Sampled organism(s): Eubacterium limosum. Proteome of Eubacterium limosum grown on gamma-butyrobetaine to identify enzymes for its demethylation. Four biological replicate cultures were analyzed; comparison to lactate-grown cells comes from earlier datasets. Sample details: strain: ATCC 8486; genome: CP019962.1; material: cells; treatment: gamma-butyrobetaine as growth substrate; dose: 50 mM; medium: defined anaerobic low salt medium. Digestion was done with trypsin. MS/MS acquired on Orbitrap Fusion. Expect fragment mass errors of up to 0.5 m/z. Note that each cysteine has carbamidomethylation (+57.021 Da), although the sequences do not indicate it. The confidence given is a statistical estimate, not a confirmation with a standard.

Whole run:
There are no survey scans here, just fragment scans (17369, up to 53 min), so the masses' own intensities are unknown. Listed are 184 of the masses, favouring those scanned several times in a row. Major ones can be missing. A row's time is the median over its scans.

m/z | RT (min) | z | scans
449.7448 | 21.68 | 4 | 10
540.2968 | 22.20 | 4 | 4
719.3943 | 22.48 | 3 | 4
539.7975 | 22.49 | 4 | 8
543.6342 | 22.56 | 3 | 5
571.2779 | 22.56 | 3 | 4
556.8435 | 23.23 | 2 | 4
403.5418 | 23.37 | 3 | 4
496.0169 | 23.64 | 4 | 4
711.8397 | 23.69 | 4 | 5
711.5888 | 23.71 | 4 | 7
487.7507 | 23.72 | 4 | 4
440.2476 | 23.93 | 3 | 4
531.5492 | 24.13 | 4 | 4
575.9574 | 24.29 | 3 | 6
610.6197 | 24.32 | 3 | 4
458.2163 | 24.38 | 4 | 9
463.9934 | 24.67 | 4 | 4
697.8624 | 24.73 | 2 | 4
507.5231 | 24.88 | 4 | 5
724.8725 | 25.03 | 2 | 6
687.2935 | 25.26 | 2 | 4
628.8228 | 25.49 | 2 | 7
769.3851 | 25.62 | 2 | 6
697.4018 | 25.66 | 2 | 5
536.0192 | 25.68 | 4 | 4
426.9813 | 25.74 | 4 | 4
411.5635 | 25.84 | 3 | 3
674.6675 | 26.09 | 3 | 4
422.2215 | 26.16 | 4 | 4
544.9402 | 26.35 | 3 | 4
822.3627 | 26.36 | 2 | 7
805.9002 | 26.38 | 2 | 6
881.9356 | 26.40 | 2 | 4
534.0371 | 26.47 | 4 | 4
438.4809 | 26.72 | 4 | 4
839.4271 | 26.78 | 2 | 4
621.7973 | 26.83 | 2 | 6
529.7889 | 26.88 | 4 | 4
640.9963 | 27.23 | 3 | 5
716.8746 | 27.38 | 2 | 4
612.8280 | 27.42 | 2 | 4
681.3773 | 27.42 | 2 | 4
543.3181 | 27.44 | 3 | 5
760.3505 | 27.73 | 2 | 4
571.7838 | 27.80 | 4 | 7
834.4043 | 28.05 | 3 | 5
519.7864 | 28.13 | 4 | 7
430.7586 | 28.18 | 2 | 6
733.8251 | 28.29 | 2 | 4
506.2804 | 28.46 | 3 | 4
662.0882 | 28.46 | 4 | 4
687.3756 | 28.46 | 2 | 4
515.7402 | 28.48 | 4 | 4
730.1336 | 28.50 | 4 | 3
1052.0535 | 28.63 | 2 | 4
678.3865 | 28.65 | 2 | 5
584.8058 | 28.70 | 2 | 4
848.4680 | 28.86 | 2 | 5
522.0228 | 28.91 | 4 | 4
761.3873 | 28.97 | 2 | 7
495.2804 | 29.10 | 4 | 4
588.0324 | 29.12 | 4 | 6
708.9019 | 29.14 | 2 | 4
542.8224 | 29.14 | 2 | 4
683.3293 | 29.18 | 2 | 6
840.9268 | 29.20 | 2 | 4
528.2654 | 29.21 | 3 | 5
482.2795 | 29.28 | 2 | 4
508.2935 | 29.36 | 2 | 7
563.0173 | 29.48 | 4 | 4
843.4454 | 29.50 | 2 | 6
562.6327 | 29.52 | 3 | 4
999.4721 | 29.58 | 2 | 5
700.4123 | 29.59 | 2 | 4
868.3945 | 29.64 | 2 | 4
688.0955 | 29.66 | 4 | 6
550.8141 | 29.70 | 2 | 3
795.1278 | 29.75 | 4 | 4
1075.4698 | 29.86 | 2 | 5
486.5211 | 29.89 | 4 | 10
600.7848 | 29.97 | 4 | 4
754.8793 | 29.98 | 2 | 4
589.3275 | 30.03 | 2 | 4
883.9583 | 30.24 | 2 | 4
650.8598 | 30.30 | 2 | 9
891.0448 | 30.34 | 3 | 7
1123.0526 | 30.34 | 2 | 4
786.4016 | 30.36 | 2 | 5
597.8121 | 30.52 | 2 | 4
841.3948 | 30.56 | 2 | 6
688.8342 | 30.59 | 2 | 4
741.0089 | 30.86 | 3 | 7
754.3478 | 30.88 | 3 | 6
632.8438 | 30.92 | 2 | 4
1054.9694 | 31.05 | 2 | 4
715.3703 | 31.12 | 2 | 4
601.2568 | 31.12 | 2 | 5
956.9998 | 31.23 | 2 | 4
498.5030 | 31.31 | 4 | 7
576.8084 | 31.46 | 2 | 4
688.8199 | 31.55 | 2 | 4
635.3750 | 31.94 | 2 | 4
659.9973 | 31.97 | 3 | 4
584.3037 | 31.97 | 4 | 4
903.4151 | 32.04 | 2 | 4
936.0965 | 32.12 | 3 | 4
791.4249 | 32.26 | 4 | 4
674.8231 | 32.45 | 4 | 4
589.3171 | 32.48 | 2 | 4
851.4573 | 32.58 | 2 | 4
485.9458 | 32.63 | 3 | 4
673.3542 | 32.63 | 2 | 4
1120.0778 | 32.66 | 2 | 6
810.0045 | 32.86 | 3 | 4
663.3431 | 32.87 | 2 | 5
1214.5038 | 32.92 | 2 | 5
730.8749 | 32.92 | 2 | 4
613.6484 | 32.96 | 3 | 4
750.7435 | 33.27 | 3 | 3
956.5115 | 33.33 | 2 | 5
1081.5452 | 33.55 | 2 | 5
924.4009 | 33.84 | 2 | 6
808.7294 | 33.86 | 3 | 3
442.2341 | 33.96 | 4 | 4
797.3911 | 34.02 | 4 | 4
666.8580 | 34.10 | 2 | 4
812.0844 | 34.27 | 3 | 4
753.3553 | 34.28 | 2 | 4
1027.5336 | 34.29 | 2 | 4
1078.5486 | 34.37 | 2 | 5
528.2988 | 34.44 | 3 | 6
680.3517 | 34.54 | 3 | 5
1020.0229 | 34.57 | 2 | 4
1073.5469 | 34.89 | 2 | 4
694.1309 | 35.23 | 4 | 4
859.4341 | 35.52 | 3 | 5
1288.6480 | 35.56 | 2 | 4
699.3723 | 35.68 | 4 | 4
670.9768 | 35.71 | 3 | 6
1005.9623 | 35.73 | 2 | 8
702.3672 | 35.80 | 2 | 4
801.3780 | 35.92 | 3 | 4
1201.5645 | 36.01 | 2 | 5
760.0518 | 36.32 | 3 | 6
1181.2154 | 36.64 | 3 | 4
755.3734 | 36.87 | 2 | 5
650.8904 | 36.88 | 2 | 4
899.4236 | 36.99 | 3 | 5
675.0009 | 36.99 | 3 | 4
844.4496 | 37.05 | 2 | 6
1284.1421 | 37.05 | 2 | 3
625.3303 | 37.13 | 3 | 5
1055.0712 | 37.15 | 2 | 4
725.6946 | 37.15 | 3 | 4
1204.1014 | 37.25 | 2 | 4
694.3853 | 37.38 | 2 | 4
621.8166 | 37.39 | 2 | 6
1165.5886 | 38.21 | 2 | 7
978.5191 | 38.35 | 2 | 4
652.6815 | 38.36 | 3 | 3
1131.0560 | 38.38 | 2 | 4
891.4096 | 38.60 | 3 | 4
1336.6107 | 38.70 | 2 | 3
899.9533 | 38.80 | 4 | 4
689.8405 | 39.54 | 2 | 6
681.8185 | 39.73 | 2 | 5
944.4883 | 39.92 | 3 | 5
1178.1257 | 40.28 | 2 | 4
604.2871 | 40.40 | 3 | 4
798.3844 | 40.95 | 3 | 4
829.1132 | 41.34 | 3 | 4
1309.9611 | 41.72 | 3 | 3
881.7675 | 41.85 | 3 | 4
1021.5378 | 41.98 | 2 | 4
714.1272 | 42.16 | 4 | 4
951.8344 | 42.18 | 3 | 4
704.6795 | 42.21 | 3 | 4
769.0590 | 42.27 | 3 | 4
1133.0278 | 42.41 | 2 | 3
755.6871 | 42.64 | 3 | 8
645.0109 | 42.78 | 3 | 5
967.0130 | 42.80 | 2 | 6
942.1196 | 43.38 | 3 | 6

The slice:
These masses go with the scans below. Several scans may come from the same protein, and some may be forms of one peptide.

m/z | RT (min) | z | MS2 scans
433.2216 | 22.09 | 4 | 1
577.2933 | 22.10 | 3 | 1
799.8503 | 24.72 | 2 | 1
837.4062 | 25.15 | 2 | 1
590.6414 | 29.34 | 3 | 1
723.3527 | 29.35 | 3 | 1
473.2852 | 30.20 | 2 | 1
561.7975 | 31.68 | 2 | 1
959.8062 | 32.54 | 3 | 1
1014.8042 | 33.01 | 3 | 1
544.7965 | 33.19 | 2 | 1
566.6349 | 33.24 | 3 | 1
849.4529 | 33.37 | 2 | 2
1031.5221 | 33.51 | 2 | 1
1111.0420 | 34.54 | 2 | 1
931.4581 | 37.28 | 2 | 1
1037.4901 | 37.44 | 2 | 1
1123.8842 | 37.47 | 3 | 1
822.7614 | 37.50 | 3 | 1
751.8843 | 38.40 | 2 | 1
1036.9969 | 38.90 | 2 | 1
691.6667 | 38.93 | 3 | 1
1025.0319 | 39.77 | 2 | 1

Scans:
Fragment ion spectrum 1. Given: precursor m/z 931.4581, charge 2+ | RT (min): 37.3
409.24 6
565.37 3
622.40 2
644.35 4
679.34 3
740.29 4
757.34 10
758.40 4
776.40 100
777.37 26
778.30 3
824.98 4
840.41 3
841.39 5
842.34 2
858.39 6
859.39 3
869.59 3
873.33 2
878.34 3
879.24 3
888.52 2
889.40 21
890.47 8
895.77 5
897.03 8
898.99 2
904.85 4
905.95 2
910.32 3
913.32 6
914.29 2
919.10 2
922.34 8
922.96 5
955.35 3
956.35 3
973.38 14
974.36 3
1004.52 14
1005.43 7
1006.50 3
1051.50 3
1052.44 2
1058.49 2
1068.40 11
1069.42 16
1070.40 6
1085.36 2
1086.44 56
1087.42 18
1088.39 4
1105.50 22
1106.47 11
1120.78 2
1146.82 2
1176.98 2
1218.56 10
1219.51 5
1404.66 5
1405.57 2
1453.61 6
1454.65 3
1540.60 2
Sequence: NVDEWLTDLPGGGVSFR
Chance of being right: 99%
Close rivals: none in contention
Source protein: Methyltransferase domain-containing protein (B2M23_06905, A0AAC9QTH9)
Explained peaks: [(409.24, "y3"), (565.37, "y5"), (622.40, "y6"), (644.35, "b5"), (679.34, "y7"), (740.29, "b6-NH3"), (757.34, "b6"), (776.40, "y8"), (777.37, "y8 isotope"), (824.98, "y15^2+"), (840.41, "b7-H2O"), (841.39, "b7-NH3"), (842.34, "b7-NH3 isotope"), (858.39, "b7"), (859.39, "b7 isotope"), (889.40, "y9"), (890.47, "y9 isotope"), (922.34, "precursor-H2O^2+"), (955.35, "b8-H2O"), (973.38, "b8"), (974.36, "b8 isotope"), (1004.52, "y10"), (1005.43, "y10 isotope"), (1058.49, "a9"), (1068.40, "b9-H2O"), (1069.42, "b9-NH3"), (1070.40, "b9-NH3 isotope"), (1086.44, "b9"), (1087.42, "b9 isotope"), (1105.50, "y11"), (1106.47, "y11 isotope"), (1218.56, "y12"), (1219.51, "y12 isotope"), (1404.66, "y13"), (1405.57, "y13 isotope"), (1453.61, "b14"), (1454.65, "b14 isotope"), (1540.60, "b15")]

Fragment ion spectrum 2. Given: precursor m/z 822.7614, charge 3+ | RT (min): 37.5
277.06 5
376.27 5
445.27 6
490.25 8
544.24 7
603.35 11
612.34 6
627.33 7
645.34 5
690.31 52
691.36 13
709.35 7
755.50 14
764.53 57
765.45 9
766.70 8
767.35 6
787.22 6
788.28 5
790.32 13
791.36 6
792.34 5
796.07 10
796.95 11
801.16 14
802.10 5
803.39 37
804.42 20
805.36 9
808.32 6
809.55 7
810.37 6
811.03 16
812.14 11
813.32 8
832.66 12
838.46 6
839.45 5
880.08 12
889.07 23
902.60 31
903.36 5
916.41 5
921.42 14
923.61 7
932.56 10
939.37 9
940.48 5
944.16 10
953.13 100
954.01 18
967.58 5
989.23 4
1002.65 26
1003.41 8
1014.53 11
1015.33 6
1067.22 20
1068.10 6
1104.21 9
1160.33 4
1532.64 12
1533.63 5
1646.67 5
Sequence: EGFEVTYLPVDKDGLISLDDLK
Chance of being right: 99%
Close rivals: none in contention
Source protein: Cysteine desulfurase IscS (iscS, A0AAC9W2X0)
Explained peaks: [(445.27, "b4-H2O"), (490.25, "y4"), (544.24, "b5-H2O"), (603.35, "y5"), (645.34, "b6-H2O"), (690.31, "y6"), (691.36, "y6 isotope"), (755.50, "y14-H2O^2+"), (764.53, "y14^2+"), (803.39, "y7"), (804.42, "y7 isotope"), (808.32, "b7-H2O"), (832.66, "b15^2+"), (880.08, "b16-H2O^2+"), (889.07, "b16^2+"), (902.60, "y16^2+"), (916.41, "y8"), (921.42, "b8-H2O"), (923.61, "b17-H2O^2+"), (932.56, "b17^2+"), (939.37, "b8"), (940.48, "b8 isotope"), (944.16, "y17-H2O^2+"), (953.13, "y17^2+"), (989.23, "b18^2+"), (1002.65, "y18^2+"), (1067.22, "y19^2+"), (1104.21, "b20^2+"), (1532.64, "b14-H2O"), (1646.67, "b15-NH3")]

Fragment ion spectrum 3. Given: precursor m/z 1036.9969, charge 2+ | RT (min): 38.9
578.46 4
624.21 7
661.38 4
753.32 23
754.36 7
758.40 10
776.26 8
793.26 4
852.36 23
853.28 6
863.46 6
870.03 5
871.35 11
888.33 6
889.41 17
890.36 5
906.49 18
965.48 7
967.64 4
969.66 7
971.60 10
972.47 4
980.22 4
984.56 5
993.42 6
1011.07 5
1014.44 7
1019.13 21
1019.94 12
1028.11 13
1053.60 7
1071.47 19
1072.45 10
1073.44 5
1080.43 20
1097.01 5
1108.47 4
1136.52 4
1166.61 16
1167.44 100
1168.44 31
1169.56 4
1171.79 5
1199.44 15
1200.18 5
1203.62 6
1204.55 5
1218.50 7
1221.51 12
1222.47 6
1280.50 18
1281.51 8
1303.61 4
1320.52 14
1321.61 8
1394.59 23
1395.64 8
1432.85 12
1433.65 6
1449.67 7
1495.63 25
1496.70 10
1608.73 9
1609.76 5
Sequence: FGMELTNISDIVENSEFK
Chance of being right: 99%
Close rivals: none in contention
Source protein: Aspartate--tRNA ligase (aspS, A0AAC9QTV8)
Explained peaks: [(624.21, "y5"), (753.32, "y6"), (754.36, "y6 isotope"), (776.26, "b7-NH3"), (793.26, "b7"), (852.36, "y7"), (853.28, "y7 isotope"), (888.33, "b8-H2O"), (889.41, "b8-NH3"), (890.36, "b8-NH3 isotope"), (906.49, "b8"), (965.48, "y8"), (993.42, "b9"), (1028.11, "precursor-H2O^2+"), (1080.43, "y9"), (1108.47, "b10"), (1167.44, "y10"), (1168.44, "y10 isotope"), (1203.62, "b11-H2O"), (1221.51, "b11"), (1222.47, "b11 isotope"), (1280.50, "y11"), (1281.51, "y11 isotope"), (1303.61, "b12-NH3"), (1320.52, "b12"), (1321.61, "b12 isotope"), (1394.59, "y12"), (1395.64, "y12 isotope"), (1449.67, "b13"), (1495.63, "y13"), (1496.70, "y13 isotope"), (1608.73, "y14"), (1609.76, "y14 isotope")]

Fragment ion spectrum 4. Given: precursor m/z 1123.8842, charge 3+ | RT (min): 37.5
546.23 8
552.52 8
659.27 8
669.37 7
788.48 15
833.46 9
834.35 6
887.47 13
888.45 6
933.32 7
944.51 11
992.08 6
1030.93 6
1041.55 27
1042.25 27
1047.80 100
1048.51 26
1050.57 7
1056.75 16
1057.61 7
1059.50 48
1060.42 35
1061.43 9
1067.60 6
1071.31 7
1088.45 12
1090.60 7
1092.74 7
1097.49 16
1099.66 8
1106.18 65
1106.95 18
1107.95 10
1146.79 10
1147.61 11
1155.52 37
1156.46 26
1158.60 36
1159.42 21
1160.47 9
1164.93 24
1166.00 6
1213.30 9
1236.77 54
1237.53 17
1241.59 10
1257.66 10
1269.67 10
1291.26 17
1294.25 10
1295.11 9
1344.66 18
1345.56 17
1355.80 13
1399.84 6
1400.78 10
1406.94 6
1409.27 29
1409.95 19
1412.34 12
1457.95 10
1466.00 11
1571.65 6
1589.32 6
Sequence: DLPLLETDPSQVHADAYDMVVN(+0.98)GVELGGGSIR picked at isotope +1
Chance of being right: 90%
Close rivals: none in contention
Source protein: Aspartate--tRNA ligase (aspS, A0AAC9QTV8)
Explained peaks: [(546.23, "y6"), (552.52, "b5"), (659.27, "y7"), (788.48, "y8"), (887.47, "y9"), (888.45, "y9 isotope"), (933.32, "b17^2+"), (944.51, "y10"), (1030.93, "y20^2+"), (1047.80, "y30^3+ or b19-H2O^2+"), (1056.75, "b19^2+"), (1059.50, "y11"), (1060.42, "y11 isotope"), (1106.18, "b20^2+"), (1146.79, "b21-H2O^2+"), (1155.52, "b21^2+"), (1158.60, "y12"), (1159.42, "y12 isotope"), (1213.30, "b22^2+"), (1236.77, "y24^2+"), (1241.59, "b23^2+"), (1257.66, "y13"), (1291.26, "b24^2+"), (1294.25, "y25^2+"), (1344.66, "y26^2+"), (1355.80, "b25^2+"), (1409.27, "y27^2+"), (1412.34, "b26^2+"), (1466.00, "y28^2+")]

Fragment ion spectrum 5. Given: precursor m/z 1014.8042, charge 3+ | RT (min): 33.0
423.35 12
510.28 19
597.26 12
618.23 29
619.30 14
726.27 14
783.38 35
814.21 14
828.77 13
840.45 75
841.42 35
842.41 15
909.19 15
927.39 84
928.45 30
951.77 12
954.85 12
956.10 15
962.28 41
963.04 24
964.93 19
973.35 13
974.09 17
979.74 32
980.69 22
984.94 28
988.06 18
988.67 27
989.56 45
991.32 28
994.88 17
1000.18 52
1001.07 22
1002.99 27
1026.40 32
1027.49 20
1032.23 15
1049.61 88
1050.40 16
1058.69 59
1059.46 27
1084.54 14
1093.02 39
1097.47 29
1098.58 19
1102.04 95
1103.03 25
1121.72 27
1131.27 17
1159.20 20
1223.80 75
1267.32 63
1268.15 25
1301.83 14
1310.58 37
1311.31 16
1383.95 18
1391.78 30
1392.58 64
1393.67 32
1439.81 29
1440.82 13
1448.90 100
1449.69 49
Sequence: TVEVEDGIHNSSAEGFSWAVSGGESSYLK
Chance of being right: 90%
Close rivals: none in contention
Source protein: Fe-S cluster protein (B2M23_11900, A0AAC9W3T2)
Explained peaks: [(423.35, "y3"), (510.28, "y4"), (597.26, "y5"), (726.27, "y6"), (783.38, "y7"), (840.45, "y8"), (841.42, "y8 isotope"), (927.39, "y9"), (928.45, "y9 isotope"), (973.35, "b18^2+"), (1026.40, "y10"), (1027.49, "y10 isotope"), (1032.23, "y20^2+"), (1049.61, "b20-H2O^2+"), (1058.69, "b20^2+"), (1093.02, "b21-H2O^2+"), (1097.47, "y11"), (1098.58, "y11 isotope"), (1102.04, "b21^2+"), (1159.20, "b23^2+"), (1223.80, "b24^2+"), (1267.32, "b25^2+"), (1310.58, "b26^2+"), (1392.58, "b27^2+"), (1439.81, "b28-H2O^2+"), (1448.90, "b28^2+")]

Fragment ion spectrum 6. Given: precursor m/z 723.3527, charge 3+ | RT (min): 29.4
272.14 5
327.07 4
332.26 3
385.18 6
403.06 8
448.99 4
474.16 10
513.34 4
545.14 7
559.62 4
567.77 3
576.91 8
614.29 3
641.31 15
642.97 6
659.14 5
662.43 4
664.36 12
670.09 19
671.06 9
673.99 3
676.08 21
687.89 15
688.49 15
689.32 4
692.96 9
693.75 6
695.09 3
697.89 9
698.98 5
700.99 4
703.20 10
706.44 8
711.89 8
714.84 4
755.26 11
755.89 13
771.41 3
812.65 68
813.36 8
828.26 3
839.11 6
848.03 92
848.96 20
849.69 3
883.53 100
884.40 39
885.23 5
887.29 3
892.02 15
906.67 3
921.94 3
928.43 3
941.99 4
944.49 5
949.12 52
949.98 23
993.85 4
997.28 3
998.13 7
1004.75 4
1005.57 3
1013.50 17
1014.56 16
Sequence: AAEMAANDLEANTAHLQELR
Chance of being right: 99%
Close rivals: none in contention
Source protein: Cysteine desulfurase IscS (iscS, A0AAC9W2X0)
Explained peaks: [(272.14, "b3"), (403.06, "b4"), (474.16, "b5"), (576.91, "y10^2+"), (659.14, "b7"), (676.08, "y18^3+"), (697.89, "y12^2+"), (755.26, "y13^2+"), (812.65, "y14^2+ or b16^2+"), (848.03, "y15^2+"), (883.53, "y16^2+"), (887.29, "b9"), (949.12, "y17^2+"), (1013.50, "y18^2+")]

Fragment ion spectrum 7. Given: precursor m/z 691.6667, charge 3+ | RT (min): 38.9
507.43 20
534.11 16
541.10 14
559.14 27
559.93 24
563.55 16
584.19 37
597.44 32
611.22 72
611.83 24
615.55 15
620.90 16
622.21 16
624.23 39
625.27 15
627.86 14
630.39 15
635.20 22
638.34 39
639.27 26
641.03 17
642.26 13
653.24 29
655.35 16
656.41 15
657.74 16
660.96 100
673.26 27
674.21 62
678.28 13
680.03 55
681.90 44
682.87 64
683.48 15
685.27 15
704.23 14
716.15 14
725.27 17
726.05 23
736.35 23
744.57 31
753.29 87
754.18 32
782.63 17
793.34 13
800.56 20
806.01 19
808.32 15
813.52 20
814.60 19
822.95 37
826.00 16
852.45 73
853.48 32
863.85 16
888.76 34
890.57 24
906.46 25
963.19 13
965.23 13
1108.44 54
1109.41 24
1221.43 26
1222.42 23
The same neutral mass as scan 3, in a different charge state and at about the same time. The peaks in common include scan 3's b7, b8, b10, y5, y6 and y7.
Sequence: FGMELTNISDIVENSEFK
Chance of being right: 90%
Close rivals: none in contention
Source protein: Aspartate--tRNA ligase (aspS, A0AAC9QTV8)
Explained peaks: [(584.19, "y10^2+"), (611.22, "b11^2+"), (624.23, "y5"), (625.27, "y5 isotope"), (641.03, "y11^2+"), (660.96, "b12^2+"), (725.27, "b13^2+"), (753.29, "y6"), (754.18, "y6 isotope"), (793.34, "b7"), (826.00, "b15^2+"), (852.45, "y7"), (853.48, "y7 isotope"), (890.57, "b16^2+"), (906.46, "b8"), (1108.44, "b10"), (1109.41, "b10 isotope")]

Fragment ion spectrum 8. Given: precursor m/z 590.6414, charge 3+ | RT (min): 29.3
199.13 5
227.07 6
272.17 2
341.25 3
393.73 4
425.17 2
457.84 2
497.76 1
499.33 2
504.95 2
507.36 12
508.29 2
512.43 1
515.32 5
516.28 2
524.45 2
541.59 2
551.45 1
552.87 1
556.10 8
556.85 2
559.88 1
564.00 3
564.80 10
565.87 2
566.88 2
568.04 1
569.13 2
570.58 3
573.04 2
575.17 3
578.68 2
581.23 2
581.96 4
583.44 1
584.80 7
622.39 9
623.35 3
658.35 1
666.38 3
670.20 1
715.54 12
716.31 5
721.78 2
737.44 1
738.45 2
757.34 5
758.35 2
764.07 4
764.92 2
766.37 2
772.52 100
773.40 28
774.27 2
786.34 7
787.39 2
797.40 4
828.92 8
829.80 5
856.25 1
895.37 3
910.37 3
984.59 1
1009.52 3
Sequence: LLNWDDVKPGENIEK
Chance of being right: 99%
Close rivals: none in contention
Source protein: Methyltransferase domain-containing protein (B2M23_06905, A0AAC9QTH9)
Explained peaks: [(199.13, "a2"), (227.07, "b2"), (341.25, "b3"), (393.73, "y7^2+"), (457.84, "y8^2+"), (507.36, "y9^2+"), (556.10, "y10-H2O^2+ or y10-NH3^2+"), (564.80, "y10^2+"), (584.80, "precursor-H2O^3+"), (622.39, "y11^2+"), (715.54, "y12^2+"), (757.34, "b6"), (758.35, "b6 isotope"), (772.52, "y13^2+"), (786.34, "y7"), (787.39, "y7 isotope"), (828.92, "y14^2+")]

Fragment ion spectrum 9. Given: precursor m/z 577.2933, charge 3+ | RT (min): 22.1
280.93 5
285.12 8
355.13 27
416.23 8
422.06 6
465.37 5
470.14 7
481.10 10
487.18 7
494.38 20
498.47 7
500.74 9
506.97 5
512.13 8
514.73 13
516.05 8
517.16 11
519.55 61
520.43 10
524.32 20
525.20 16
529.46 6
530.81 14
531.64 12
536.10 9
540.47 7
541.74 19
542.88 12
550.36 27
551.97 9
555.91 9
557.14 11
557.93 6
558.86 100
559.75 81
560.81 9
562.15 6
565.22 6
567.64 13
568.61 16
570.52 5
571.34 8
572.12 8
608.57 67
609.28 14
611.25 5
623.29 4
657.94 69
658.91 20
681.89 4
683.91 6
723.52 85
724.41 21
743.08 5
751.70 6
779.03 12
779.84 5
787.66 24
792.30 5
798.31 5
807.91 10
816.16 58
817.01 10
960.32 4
Sequence: VGQMVVEGHLHHCVK
Chance of being right: 99%
Close rivals: none in contention
Source protein: Metal-sensing transcriptional repressor (B2M23_06745, A0A0U2UBK0)
Explained peaks: [(285.12, "b3"), (416.23, "b4"), (494.38, "y8^2+"), (558.86, "y9^2+"), (608.57, "y10^2+"), (657.94, "y11^2+"), (723.52, "y12^2+"), (787.66, "y13^2+"), (792.30, "b14^2+"), (816.16, "y14^2+")]

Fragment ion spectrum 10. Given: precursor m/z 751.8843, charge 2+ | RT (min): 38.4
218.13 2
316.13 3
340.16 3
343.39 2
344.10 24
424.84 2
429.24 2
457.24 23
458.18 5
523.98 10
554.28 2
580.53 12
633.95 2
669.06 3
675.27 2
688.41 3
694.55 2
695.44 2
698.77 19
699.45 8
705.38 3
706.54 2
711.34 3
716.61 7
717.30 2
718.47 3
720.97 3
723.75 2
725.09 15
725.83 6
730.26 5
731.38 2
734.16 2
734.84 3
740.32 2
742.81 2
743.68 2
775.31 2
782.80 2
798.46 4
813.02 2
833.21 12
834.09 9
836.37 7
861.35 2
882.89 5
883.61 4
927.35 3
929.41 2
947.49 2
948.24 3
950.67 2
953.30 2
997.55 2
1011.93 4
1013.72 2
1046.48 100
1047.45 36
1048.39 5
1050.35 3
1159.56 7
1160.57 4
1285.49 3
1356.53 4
Sequence: DDILPIMENMIAK
Chance of being right: 99%
Close rivals: none in contention
Source protein: Aspartate--tRNA ligase (aspS, A0AAC9QTV8)
Explained peaks: [(218.13, "y2"), (316.13, "a3"), (344.10, "b3"), (429.24, "a4"), (457.24, "b4"), (458.18, "b4 isotope"), (523.98, "y9^2+"), (554.28, "b5"), (580.53, "y10^2+"), (705.38, "y6"), (706.54, "y6 isotope"), (742.81, "precursor-H2O^2+"), (798.46, "b7"), (836.37, "y7"), (927.35, "b8"), (1046.48, "y9"), (1047.45, "y9 isotope"), (1159.56, "y10"), (1160.57, "y10 isotope"), (1285.49, "b11"), (1356.53, "b12")]

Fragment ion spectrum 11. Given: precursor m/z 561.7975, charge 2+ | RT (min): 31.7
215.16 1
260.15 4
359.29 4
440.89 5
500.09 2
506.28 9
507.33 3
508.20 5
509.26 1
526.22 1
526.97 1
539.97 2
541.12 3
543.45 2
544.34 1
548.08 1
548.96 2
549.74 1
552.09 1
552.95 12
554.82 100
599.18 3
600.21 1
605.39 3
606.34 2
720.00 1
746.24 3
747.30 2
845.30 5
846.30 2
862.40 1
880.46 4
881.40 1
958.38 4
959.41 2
Sequence: EIDCVFVLK
Chance of being right: 99%
Close rivals: none in contention
Source protein: Fe-S cluster protein (B2M23_11900, A0AAC9W3T2)
Explained peaks: [(260.15, "y2"), (359.29, "y3"), (440.89, "y7^2+"), (506.28, "y4"), (507.33, "y4 isotope"), (552.95, "precursor-H2O^2+"), (599.18, "b5-H2O"), (600.21, "b5-H2O isotope"), (605.39, "y5"), (746.24, "b6-H2O"), (747.30, "b6-H2O isotope"), (845.30, "b7-H2O"), (846.30, "b7-H2O isotope"), (880.46, "y7"), (881.40, "y7 isotope"), (958.38, "b8-H2O"), (959.41, "b8-H2O isotope")]

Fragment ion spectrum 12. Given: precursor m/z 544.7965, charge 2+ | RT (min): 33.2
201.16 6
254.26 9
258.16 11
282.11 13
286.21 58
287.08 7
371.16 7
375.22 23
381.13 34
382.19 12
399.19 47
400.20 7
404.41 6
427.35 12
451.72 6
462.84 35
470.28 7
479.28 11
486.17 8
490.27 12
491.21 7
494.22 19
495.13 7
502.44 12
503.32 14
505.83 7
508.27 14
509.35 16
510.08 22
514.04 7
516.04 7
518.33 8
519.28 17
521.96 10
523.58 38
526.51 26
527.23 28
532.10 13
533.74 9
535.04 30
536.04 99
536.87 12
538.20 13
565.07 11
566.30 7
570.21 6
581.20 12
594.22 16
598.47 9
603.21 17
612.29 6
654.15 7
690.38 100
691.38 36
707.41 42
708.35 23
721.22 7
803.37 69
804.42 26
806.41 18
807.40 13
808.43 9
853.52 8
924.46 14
Relative to scan 2, the neutral mass is about 1377.68 Da lighter. The peaks in common include scan 2's y4, y5, y6 and y7.
Sequence: DGLISLDDLK
Chance of being right: 99%
Close rivals: none in contention
Source protein: Cysteine desulfurase IscS (iscS, A0AAC9W2X0)
Explained peaks: [(258.16, "a3"), (286.21, "b3"), (371.16, "a4"), (375.22, "y3"), (381.13, "b4-H2O"), (382.19, "b4-H2O isotope"), (399.19, "b4"), (400.20, "b4 isotope"), (486.17, "b5"), (490.27, "y4"), (536.04, "precursor-H2O^2+"), (603.21, "y5"), (690.38, "y6"), (691.38, "y6 isotope"), (803.37, "y7"), (804.42, "y7 isotope"), (924.46, "b9-H2O")]

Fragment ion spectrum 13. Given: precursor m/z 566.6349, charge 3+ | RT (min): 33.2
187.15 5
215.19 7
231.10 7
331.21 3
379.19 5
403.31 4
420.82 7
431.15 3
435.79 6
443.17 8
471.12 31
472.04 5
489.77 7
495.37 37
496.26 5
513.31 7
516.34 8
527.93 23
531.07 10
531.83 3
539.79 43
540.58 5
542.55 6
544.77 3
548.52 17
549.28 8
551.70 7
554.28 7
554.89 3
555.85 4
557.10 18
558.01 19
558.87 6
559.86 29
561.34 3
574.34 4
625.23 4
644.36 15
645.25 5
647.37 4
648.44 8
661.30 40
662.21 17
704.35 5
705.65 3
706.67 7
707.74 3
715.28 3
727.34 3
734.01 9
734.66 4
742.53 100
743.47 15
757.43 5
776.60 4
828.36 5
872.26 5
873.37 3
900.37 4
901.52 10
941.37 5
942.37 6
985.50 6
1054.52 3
Sequence: DVPCNEILIQINAAK
Chance of being right: 99%
Close rivals: none in contention
Source protein: Metal-sensing transcriptional repressor (B2M23_06745, A0A0U2UBK0)
Explained peaks: [(187.15, "a2"), (215.19, "b2"), (403.31, "y4"), (435.79, "y8^2+"), (471.12, "b8^2+"), (516.34, "y5"), (527.93, "b9^2+"), (557.10, "y10^2+"), (644.36, "y6"), (645.25, "y6 isotope"), (648.44, "b11^2+"), (715.28, "b6"), (742.53, "y13^2+"), (757.43, "y7"), (776.60, "b14^2+"), (828.36, "b7"), (941.37, "b8"), (1054.52, "b9")]

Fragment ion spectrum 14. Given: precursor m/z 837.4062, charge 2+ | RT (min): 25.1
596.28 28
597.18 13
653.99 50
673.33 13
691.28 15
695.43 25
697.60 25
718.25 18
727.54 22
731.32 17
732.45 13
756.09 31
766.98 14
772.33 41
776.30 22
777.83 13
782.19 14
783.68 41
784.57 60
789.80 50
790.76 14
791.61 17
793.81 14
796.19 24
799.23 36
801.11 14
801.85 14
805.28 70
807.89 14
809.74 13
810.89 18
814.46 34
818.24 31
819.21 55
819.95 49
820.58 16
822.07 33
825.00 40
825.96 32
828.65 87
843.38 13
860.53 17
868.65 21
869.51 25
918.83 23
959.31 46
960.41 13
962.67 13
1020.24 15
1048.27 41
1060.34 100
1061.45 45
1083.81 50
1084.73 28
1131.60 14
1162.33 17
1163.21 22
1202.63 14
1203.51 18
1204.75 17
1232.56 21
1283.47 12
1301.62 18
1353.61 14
Sequence: VIAASTATYTVCDSSK
Chance of being right: 99%
Close rivals: none in contention
Source protein: Lactose phosphotransferase system repressor (B2M23_01695, A0AAC9QRC9)
Explained peaks: [(596.28, "y5 or b7-H2O"), (695.43, "y6"), (731.32, "y14^2+"), (796.19, "y7"), (828.65, "precursor-H2O^2+"), (959.31, "y8"), (960.41, "y8 isotope"), (1060.34, "y9"), (1061.45, "y9 isotope"), (1131.60, "y10"), (1232.56, "y11"), (1353.61, "b13")]

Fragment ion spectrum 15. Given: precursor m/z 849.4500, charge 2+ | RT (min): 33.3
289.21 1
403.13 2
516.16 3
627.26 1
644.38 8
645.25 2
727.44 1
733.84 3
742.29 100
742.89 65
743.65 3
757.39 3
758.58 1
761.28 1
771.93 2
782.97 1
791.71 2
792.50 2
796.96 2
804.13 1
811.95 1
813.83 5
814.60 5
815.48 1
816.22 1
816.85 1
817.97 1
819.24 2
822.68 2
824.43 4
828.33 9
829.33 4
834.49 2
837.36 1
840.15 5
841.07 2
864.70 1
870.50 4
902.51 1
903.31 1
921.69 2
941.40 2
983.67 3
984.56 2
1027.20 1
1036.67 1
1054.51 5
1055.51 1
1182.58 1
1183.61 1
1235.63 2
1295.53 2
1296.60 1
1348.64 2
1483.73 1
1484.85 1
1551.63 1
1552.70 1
Same neutral mass as scan 13, in a different charge state and at about the same time. Recurring here: scan 13's b7, b8, b9, y4, y5, y6, y7 and y13^2+.
Sequence: DVPCNEILIQINAAK
Chance of being right: 99%
Close rivals: none in contention
Source protein: Metal-sensing transcriptional repressor (B2M23_06745, A0A0U2UBK0)
Explained peaks: [(403.13, "y4"), (516.16, "y5"), (644.38, "y6"), (645.25, "y6 isotope"), (742.29, "y13^2+"), (757.39, "y7"), (758.58, "y7 isotope"), (828.33, "b7"), (829.33, "b7 isotope"), (870.50, "y8"), (941.40, "b8"), (983.67, "y9"), (984.56, "y9 isotope"), (1054.51, "b9"), (1055.51, "b9 isotope"), (1182.58, "b10"), (1183.61, "b10 isotope"), (1295.53, "b11"), (1296.60, "b11 isotope")]

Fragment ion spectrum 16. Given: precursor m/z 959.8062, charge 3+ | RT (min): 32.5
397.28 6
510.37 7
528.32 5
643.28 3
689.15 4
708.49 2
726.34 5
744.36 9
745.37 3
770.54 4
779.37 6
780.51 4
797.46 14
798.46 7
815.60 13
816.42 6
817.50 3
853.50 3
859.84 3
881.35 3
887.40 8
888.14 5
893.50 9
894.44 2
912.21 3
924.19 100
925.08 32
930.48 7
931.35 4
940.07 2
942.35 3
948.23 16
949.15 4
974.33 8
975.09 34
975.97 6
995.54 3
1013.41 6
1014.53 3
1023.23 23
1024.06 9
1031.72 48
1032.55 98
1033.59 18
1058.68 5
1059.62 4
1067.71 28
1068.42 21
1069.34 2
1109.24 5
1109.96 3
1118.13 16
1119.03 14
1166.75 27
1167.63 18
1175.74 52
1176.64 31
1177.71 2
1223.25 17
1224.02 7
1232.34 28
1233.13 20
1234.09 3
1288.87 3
Sequence: SLTILDTADTPPIYVEDDDKSNEAVR
Chance of being right: 90%
Close rivals: none in contention
Source protein: Aspartate--tRNA ligase (aspS, A0AAC9QTV8)
Explained peaks: [(397.28, "b4-H2O"), (510.37, "b5-H2O"), (528.32, "b5"), (744.36, "b7"), (745.37, "b7 isotope"), (770.54, "y13^2+"), (797.46, "b8-H2O"), (798.46, "b8-H2O isotope"), (815.60, "b8"), (816.42, "b8 isotope"), (893.50, "y24^3+"), (924.19, "y16^2+"), (930.48, "b9"), (931.35, "b9 isotope"), (974.33, "y17^2+"), (1023.23, "y18-H2O^2+"), (1031.72, "b10"), (1067.71, "y19^2+"), (1118.13, "y20^2+"), (1166.75, "y21-H2O^2+"), (1175.74, "y21^2+"), (1223.25, "y22-H2O^2+"), (1232.34, "y22^2+"), (1288.87, "y23^2+")]

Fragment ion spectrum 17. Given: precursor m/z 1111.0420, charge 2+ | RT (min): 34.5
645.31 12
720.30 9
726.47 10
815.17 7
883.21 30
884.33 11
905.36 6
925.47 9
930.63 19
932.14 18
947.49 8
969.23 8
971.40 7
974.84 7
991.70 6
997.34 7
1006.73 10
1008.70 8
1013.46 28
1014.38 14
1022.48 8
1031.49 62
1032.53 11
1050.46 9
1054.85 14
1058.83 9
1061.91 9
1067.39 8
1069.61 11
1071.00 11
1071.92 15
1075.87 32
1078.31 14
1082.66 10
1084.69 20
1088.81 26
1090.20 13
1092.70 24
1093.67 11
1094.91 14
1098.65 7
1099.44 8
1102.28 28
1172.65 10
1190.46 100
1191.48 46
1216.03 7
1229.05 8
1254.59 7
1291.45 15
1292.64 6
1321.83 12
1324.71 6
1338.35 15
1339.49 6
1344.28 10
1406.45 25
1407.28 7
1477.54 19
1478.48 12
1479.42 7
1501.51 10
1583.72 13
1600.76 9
Sequence: SLTILDTADTPPIYVEDDDK
Chance of being right: 90%
Close rivals: none in contention
Source protein: Aspartate--tRNA ligase (aspS, A0AAC9QTV8)
Explained peaks: [(720.30, "y6"), (883.21, "y7"), (884.33, "y7 isotope"), (1013.46, "b10-H2O"), (1014.38, "b10-H2O isotope"), (1031.49, "b10"), (1032.53, "b10 isotope"), (1067.39, "y19^2+"), (1190.46, "y10"), (1191.48, "y10 isotope"), (1291.45, "y11"), (1292.64, "y11 isotope"), (1406.45, "y12"), (1407.28, "y12 isotope"), (1477.54, "y13"), (1478.48, "y13 isotope"), (1501.51, "b14"), (1600.76, "b15")]

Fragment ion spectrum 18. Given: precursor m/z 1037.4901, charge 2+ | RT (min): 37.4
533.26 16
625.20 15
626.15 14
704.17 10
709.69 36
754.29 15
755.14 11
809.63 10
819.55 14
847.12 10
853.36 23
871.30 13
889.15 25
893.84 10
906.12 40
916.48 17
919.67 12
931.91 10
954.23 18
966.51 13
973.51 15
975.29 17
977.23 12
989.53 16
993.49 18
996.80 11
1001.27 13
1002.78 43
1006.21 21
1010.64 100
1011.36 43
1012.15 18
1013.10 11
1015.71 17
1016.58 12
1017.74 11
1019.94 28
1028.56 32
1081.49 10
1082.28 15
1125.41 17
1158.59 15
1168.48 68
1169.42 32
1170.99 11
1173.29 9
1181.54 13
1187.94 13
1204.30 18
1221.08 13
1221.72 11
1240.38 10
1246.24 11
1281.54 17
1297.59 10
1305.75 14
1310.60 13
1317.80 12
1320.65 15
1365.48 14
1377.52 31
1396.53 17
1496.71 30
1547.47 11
Sequence: FGMELTNISDIVEN(+0.98)SEFK
Chance of being right: 85%
Close rivals: none in contention
Source protein: Aspartate--tRNA ligase (aspS, A0AAC9QTV8)
Explained peaks: [(625.20, "y5"), (754.29, "y6"), (853.36, "y7"), (966.51, "y8"), (993.49, "b9"), (1028.56, "precursor-H2O^2+"), (1081.49, "y9"), (1168.48, "y10"), (1169.42, "y10 isotope"), (1281.54, "y11"), (1320.65, "b12"), (1496.71, "y13")]

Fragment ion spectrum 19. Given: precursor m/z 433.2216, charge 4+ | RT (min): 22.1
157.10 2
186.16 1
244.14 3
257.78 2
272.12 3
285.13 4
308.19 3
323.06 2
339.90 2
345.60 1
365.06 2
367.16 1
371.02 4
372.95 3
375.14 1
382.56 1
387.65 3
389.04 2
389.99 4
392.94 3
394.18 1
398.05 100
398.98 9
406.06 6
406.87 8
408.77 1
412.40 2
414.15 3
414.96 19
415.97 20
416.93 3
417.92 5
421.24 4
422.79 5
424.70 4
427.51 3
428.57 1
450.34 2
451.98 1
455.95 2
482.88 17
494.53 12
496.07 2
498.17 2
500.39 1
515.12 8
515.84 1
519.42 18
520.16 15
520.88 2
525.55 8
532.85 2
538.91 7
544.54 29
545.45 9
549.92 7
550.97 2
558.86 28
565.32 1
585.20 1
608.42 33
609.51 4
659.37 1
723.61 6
The same neutral mass as scan 9, at another charge and at about the same time. Shared peaks include that scan's b3, b4, y8^2+, y9^2+ and y10^2+.
Sequence: VGQMVVEGHLHHCVK
Chance of being right: 99%
Close rivals: none in contention
Source protein: Metal-sensing transcriptional repressor (B2M23_06745, A0A0U2UBK0)
Explained peaks: [(157.10, "b2"), (285.13, "b3"), (398.05, "b4-H2O"), (398.98, "b4-H2O isotope"), (406.06, "y3"), (415.97, "b4"), (416.93, "b4 isotope"), (482.88, "y12^3+"), (494.53, "y8^2+"), (515.12, "b5"), (525.55, "b10^2+ or y13^3+"), (544.54, "y14^3+"), (558.86, "y9^2+"), (608.42, "y10^2+")]

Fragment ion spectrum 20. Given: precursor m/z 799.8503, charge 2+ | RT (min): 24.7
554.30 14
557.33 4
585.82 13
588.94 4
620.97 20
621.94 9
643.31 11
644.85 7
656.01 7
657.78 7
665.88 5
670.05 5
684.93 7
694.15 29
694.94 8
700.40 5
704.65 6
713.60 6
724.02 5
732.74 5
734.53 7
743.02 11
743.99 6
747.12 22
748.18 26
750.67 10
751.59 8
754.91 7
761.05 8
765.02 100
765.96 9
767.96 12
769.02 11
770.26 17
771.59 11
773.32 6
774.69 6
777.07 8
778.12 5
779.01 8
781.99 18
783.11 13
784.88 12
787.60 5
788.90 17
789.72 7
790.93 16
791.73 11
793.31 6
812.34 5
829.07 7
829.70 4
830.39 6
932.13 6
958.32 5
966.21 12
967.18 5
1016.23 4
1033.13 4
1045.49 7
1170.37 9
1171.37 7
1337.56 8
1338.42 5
Sequence: IVTDGFHCDYESR
Chance of being right: 99%
Close rivals: none in contention
Source protein: Methyltransferase domain-containing protein (B2M23_06905, A0AAC9QTH9)
Explained peaks: [(554.30, "y4"), (585.82, "y9^2+"), (643.31, "y10^2+"), (770.26, "b7"), (790.93, "precursor-H2O^2+"), (966.21, "y7"), (967.18, "y7 isotope"), (1045.49, "b9"), (1170.37, "y9"), (1171.37, "y9 isotope"), (1337.56, "b11"), (1338.42, "b11 isotope")]

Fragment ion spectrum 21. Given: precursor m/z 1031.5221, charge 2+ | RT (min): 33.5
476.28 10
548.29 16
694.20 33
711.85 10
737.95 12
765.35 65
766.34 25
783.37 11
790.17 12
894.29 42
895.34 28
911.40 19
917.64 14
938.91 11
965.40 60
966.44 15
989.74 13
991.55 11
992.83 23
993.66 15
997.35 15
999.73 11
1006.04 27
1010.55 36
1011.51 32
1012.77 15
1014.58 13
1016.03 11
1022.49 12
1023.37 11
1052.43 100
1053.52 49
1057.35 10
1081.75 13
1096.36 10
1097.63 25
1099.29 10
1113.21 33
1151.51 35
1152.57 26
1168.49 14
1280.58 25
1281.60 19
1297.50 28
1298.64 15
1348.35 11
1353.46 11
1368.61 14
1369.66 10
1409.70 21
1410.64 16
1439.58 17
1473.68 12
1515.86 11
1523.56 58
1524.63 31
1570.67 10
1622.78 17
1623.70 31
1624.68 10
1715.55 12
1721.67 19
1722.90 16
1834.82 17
Sequence: VQLVVNEEVSAEAFAEAEK
Chance of being right: 99%
Close rivals: none in contention
Source protein: Aspartate--tRNA ligase (aspS, A0AAC9QTV8)
Explained peaks: [(476.28, "y4"), (694.20, "y6"), (765.35, "y7"), (766.34, "y7 isotope"), (894.29, "y8"), (895.34, "y8 isotope"), (911.40, "b8"), (965.40, "y9"), (966.44, "y9 isotope"), (1010.55, "b9"), (1022.49, "precursor-H2O^2+"), (1052.43, "y10"), (1053.52, "y10 isotope"), (1097.63, "b10"), (1151.51, "y11"), (1152.57, "y11 isotope"), (1168.49, "b11"), (1280.58, "y12"), (1281.60, "y12 isotope"), (1297.50, "b12"), (1298.64, "b12 isotope"), (1368.61, "b13"), (1369.66, "b13 isotope"), (1409.70, "y13"), (1410.64, "y13 isotope"), (1515.86, "b14"), (1523.56, "y14"), (1524.63, "y14 isotope"), (1622.78, "y15"), (1721.67, "y16"), (1834.82, "y17")]

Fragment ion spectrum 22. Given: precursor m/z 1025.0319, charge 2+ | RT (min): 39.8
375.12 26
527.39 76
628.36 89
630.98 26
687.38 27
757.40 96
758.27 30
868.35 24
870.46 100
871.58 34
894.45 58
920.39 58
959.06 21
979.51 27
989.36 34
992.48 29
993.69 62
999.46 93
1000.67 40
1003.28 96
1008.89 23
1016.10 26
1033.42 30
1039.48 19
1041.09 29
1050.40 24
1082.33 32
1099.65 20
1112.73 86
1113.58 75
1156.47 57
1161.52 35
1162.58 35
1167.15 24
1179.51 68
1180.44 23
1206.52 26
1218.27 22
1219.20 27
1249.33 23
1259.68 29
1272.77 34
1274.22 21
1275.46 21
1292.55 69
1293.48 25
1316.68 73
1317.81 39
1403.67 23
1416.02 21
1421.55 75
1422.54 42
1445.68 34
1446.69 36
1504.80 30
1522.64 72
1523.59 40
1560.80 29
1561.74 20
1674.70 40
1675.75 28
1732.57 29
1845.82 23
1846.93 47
Sequence: NFLNDEGFLEIETPILGK
Chance of being right: 99%
Close rivals: none in contention
Source protein: Aspartate--tRNA ligase (aspS, A0AAC9QTV8)
Explained peaks: [(375.12, "b3"), (527.39, "y5"), (628.36, "y6"), (757.40, "y7"), (758.27, "y7 isotope"), (870.46, "y8"), (871.58, "y8 isotope"), (894.45, "y16^2+"), (920.39, "b8-NH3"), (959.06, "y17-H2O^2+"), (999.46, "y9"), (1016.10, "precursor-H2O^2+"), (1033.42, "b9-NH3"), (1050.40, "b9"), (1112.73, "y10"), (1113.58, "y10 isotope"), (1179.51, "b10"), (1180.44, "b10 isotope"), (1259.68, "y11"), (1292.55, "b11"), (1293.48, "b11 isotope"), (1316.68, "y12"), (1317.81, "y12 isotope"), (1403.67, "b12-H2O"), (1421.55, "b12"), (1422.54, "b12 isotope"), (1445.68, "y13"), (1446.69, "y13 isotope"), (1522.64, "b13"), (1523.59, "b13 isotope"), (1560.80, "y14"), (1561.74, "y14 isotope"), (1674.70, "y15"), (1675.75, "y15 isotope"), (1845.82, "b16")]

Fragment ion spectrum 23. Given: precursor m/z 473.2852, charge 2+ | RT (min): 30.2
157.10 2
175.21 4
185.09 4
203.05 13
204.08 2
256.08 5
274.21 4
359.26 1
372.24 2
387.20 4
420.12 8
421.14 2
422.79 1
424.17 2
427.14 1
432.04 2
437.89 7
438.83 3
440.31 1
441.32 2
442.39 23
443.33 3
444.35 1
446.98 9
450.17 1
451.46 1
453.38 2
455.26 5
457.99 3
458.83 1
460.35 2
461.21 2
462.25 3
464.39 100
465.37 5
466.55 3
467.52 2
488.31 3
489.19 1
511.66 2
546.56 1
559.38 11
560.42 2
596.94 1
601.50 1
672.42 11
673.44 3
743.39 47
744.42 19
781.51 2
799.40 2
Sequence: TTALADLIK
Chance of being right: 99%
Close rivals: none in contention
Source protein: Methyltransferase domain-containing protein (B2M23_06905, A0AAC9QTH9)
Explained peaks: [(175.21, "a2"), (185.09, "b2-H2O"), (203.05, "b2"), (256.08, "b3-H2O"), (274.21, "b3"), (387.20, "b4"), (464.39, "precursor-H2O^2+"), (488.31, "y4"), (489.19, "y4 isotope"), (559.38, "y5"), (560.42, "y5 isotope"), (672.42, "y6"), (673.44, "y6 isotope"), (743.39, "y7"), (744.42, "y7 isotope"), (781.51, "b8-H2O"), (799.40, "b8")]

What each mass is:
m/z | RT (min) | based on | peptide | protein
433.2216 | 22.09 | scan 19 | VGQMVVEGHLHHCVK | Metal-sensing transcriptional repressor (A0A0U2UBK0)
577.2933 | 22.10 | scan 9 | VGQMVVEGHLHHCVK | Metal-sensing transcriptional repressor (A0A0U2UBK0)
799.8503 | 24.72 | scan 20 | IVTDGFHCDYESR | Methyltransferase domain-containing protein (A0AAC9QTH9)
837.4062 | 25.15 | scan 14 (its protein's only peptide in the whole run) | VIAASTATYTVCDSSK | Lactose phosphotransferase system repressor (A0AAC9QRC9) (rests on one peptide)
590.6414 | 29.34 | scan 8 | LLNWDDVKPGENIEK | Methyltransferase domain-containing protein (A0AAC9QTH9)
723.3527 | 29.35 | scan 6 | AAEMAANDLEANTAHLQELR | iscS
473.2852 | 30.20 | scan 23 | TTALADLIK | Methyltransferase domain-containing protein (A0AAC9QTH9)
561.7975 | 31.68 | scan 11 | EIDCVFVLK | Fe-S cluster protein (A0AAC9W3T2)
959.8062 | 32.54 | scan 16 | SLTILDTADTPPIYVEDDDKSNEAVR | aspS
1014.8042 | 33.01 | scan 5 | TVEVEDGIHNSSAEGFSWAVSGGESSYLK | Fe-S cluster protein (A0AAC9W3T2)
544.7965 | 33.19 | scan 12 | DGLISLDDLK | iscS
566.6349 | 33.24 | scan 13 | DVPCNEILIQINAAK | Metal-sensing transcriptional repressor (A0A0U2UBK0)
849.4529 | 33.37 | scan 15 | DVPCNEILIQINAAK | Metal-sensing transcriptional repressor (A0A0U2UBK0)
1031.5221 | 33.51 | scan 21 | VQLVVNEEVSAEAFAEAEK | aspS
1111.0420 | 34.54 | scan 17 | SLTILDTADTPPIYVEDDDK | aspS
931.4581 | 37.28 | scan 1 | NVDEWLTDLPGGGVSFR | Methyltransferase domain-containing protein (A0AAC9QTH9)
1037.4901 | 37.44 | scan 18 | FGMELTNISDIVEN(+0.98)SEFK | aspS
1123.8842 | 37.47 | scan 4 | DLPLLETDPSQVHADAYDMVVN(+0.98)GVELGGGSIR picked at isotope +1 | aspS
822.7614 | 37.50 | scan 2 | EGFEVTYLPVDKDGLISLDDLK | iscS
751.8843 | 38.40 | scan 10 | DDILPIMENMIAK | aspS
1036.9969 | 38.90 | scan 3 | FGMELTNISDIVENSEFK | aspS
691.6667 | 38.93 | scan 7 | FGMELTNISDIVENSEFK | aspS
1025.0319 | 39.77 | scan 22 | NFLNDEGFLEIETPILGK | aspS

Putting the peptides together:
- Scans 1, 8, 20 and 23: 4 peptides of Methyltransferase domain-containing protein (B2M23_06905, A0AAC9QTH9). These scans cover residues 114-128, 137-145, 210-222 and 246-262 of its 279 residues.
- Scans 2, 6 and 12: 3 peptides of Cysteine desulfurase IscS (iscS, A0AAC9W2X0). These scans cover residues 113-134 and 249-268 of its 402 residues.
- Scans 3, 4, 7, 10, 16, 17, 18, 21 and 22: 7 peptides of Aspartate--tRNA ligase (aspS, A0AAC9QTV8). These scans cover residues 49-67, 103-128, 157-174, 249-261, 296-313 and 462-493 of its 591 residues.
- Scans 5 and 11: 2 peptides of Fe-S cluster protein (B2M23_11900, A0AAC9W3T2). These scans cover residues 234-262 and 410-418 of its 452 residues.
- Scans 9, 13, 15 and 19: 2 peptides of Metal-sensing transcriptional repressor (B2M23_06745, A0A0U2UBK0). These scans cover residues 32-46 and 52-66 of its 91 residues.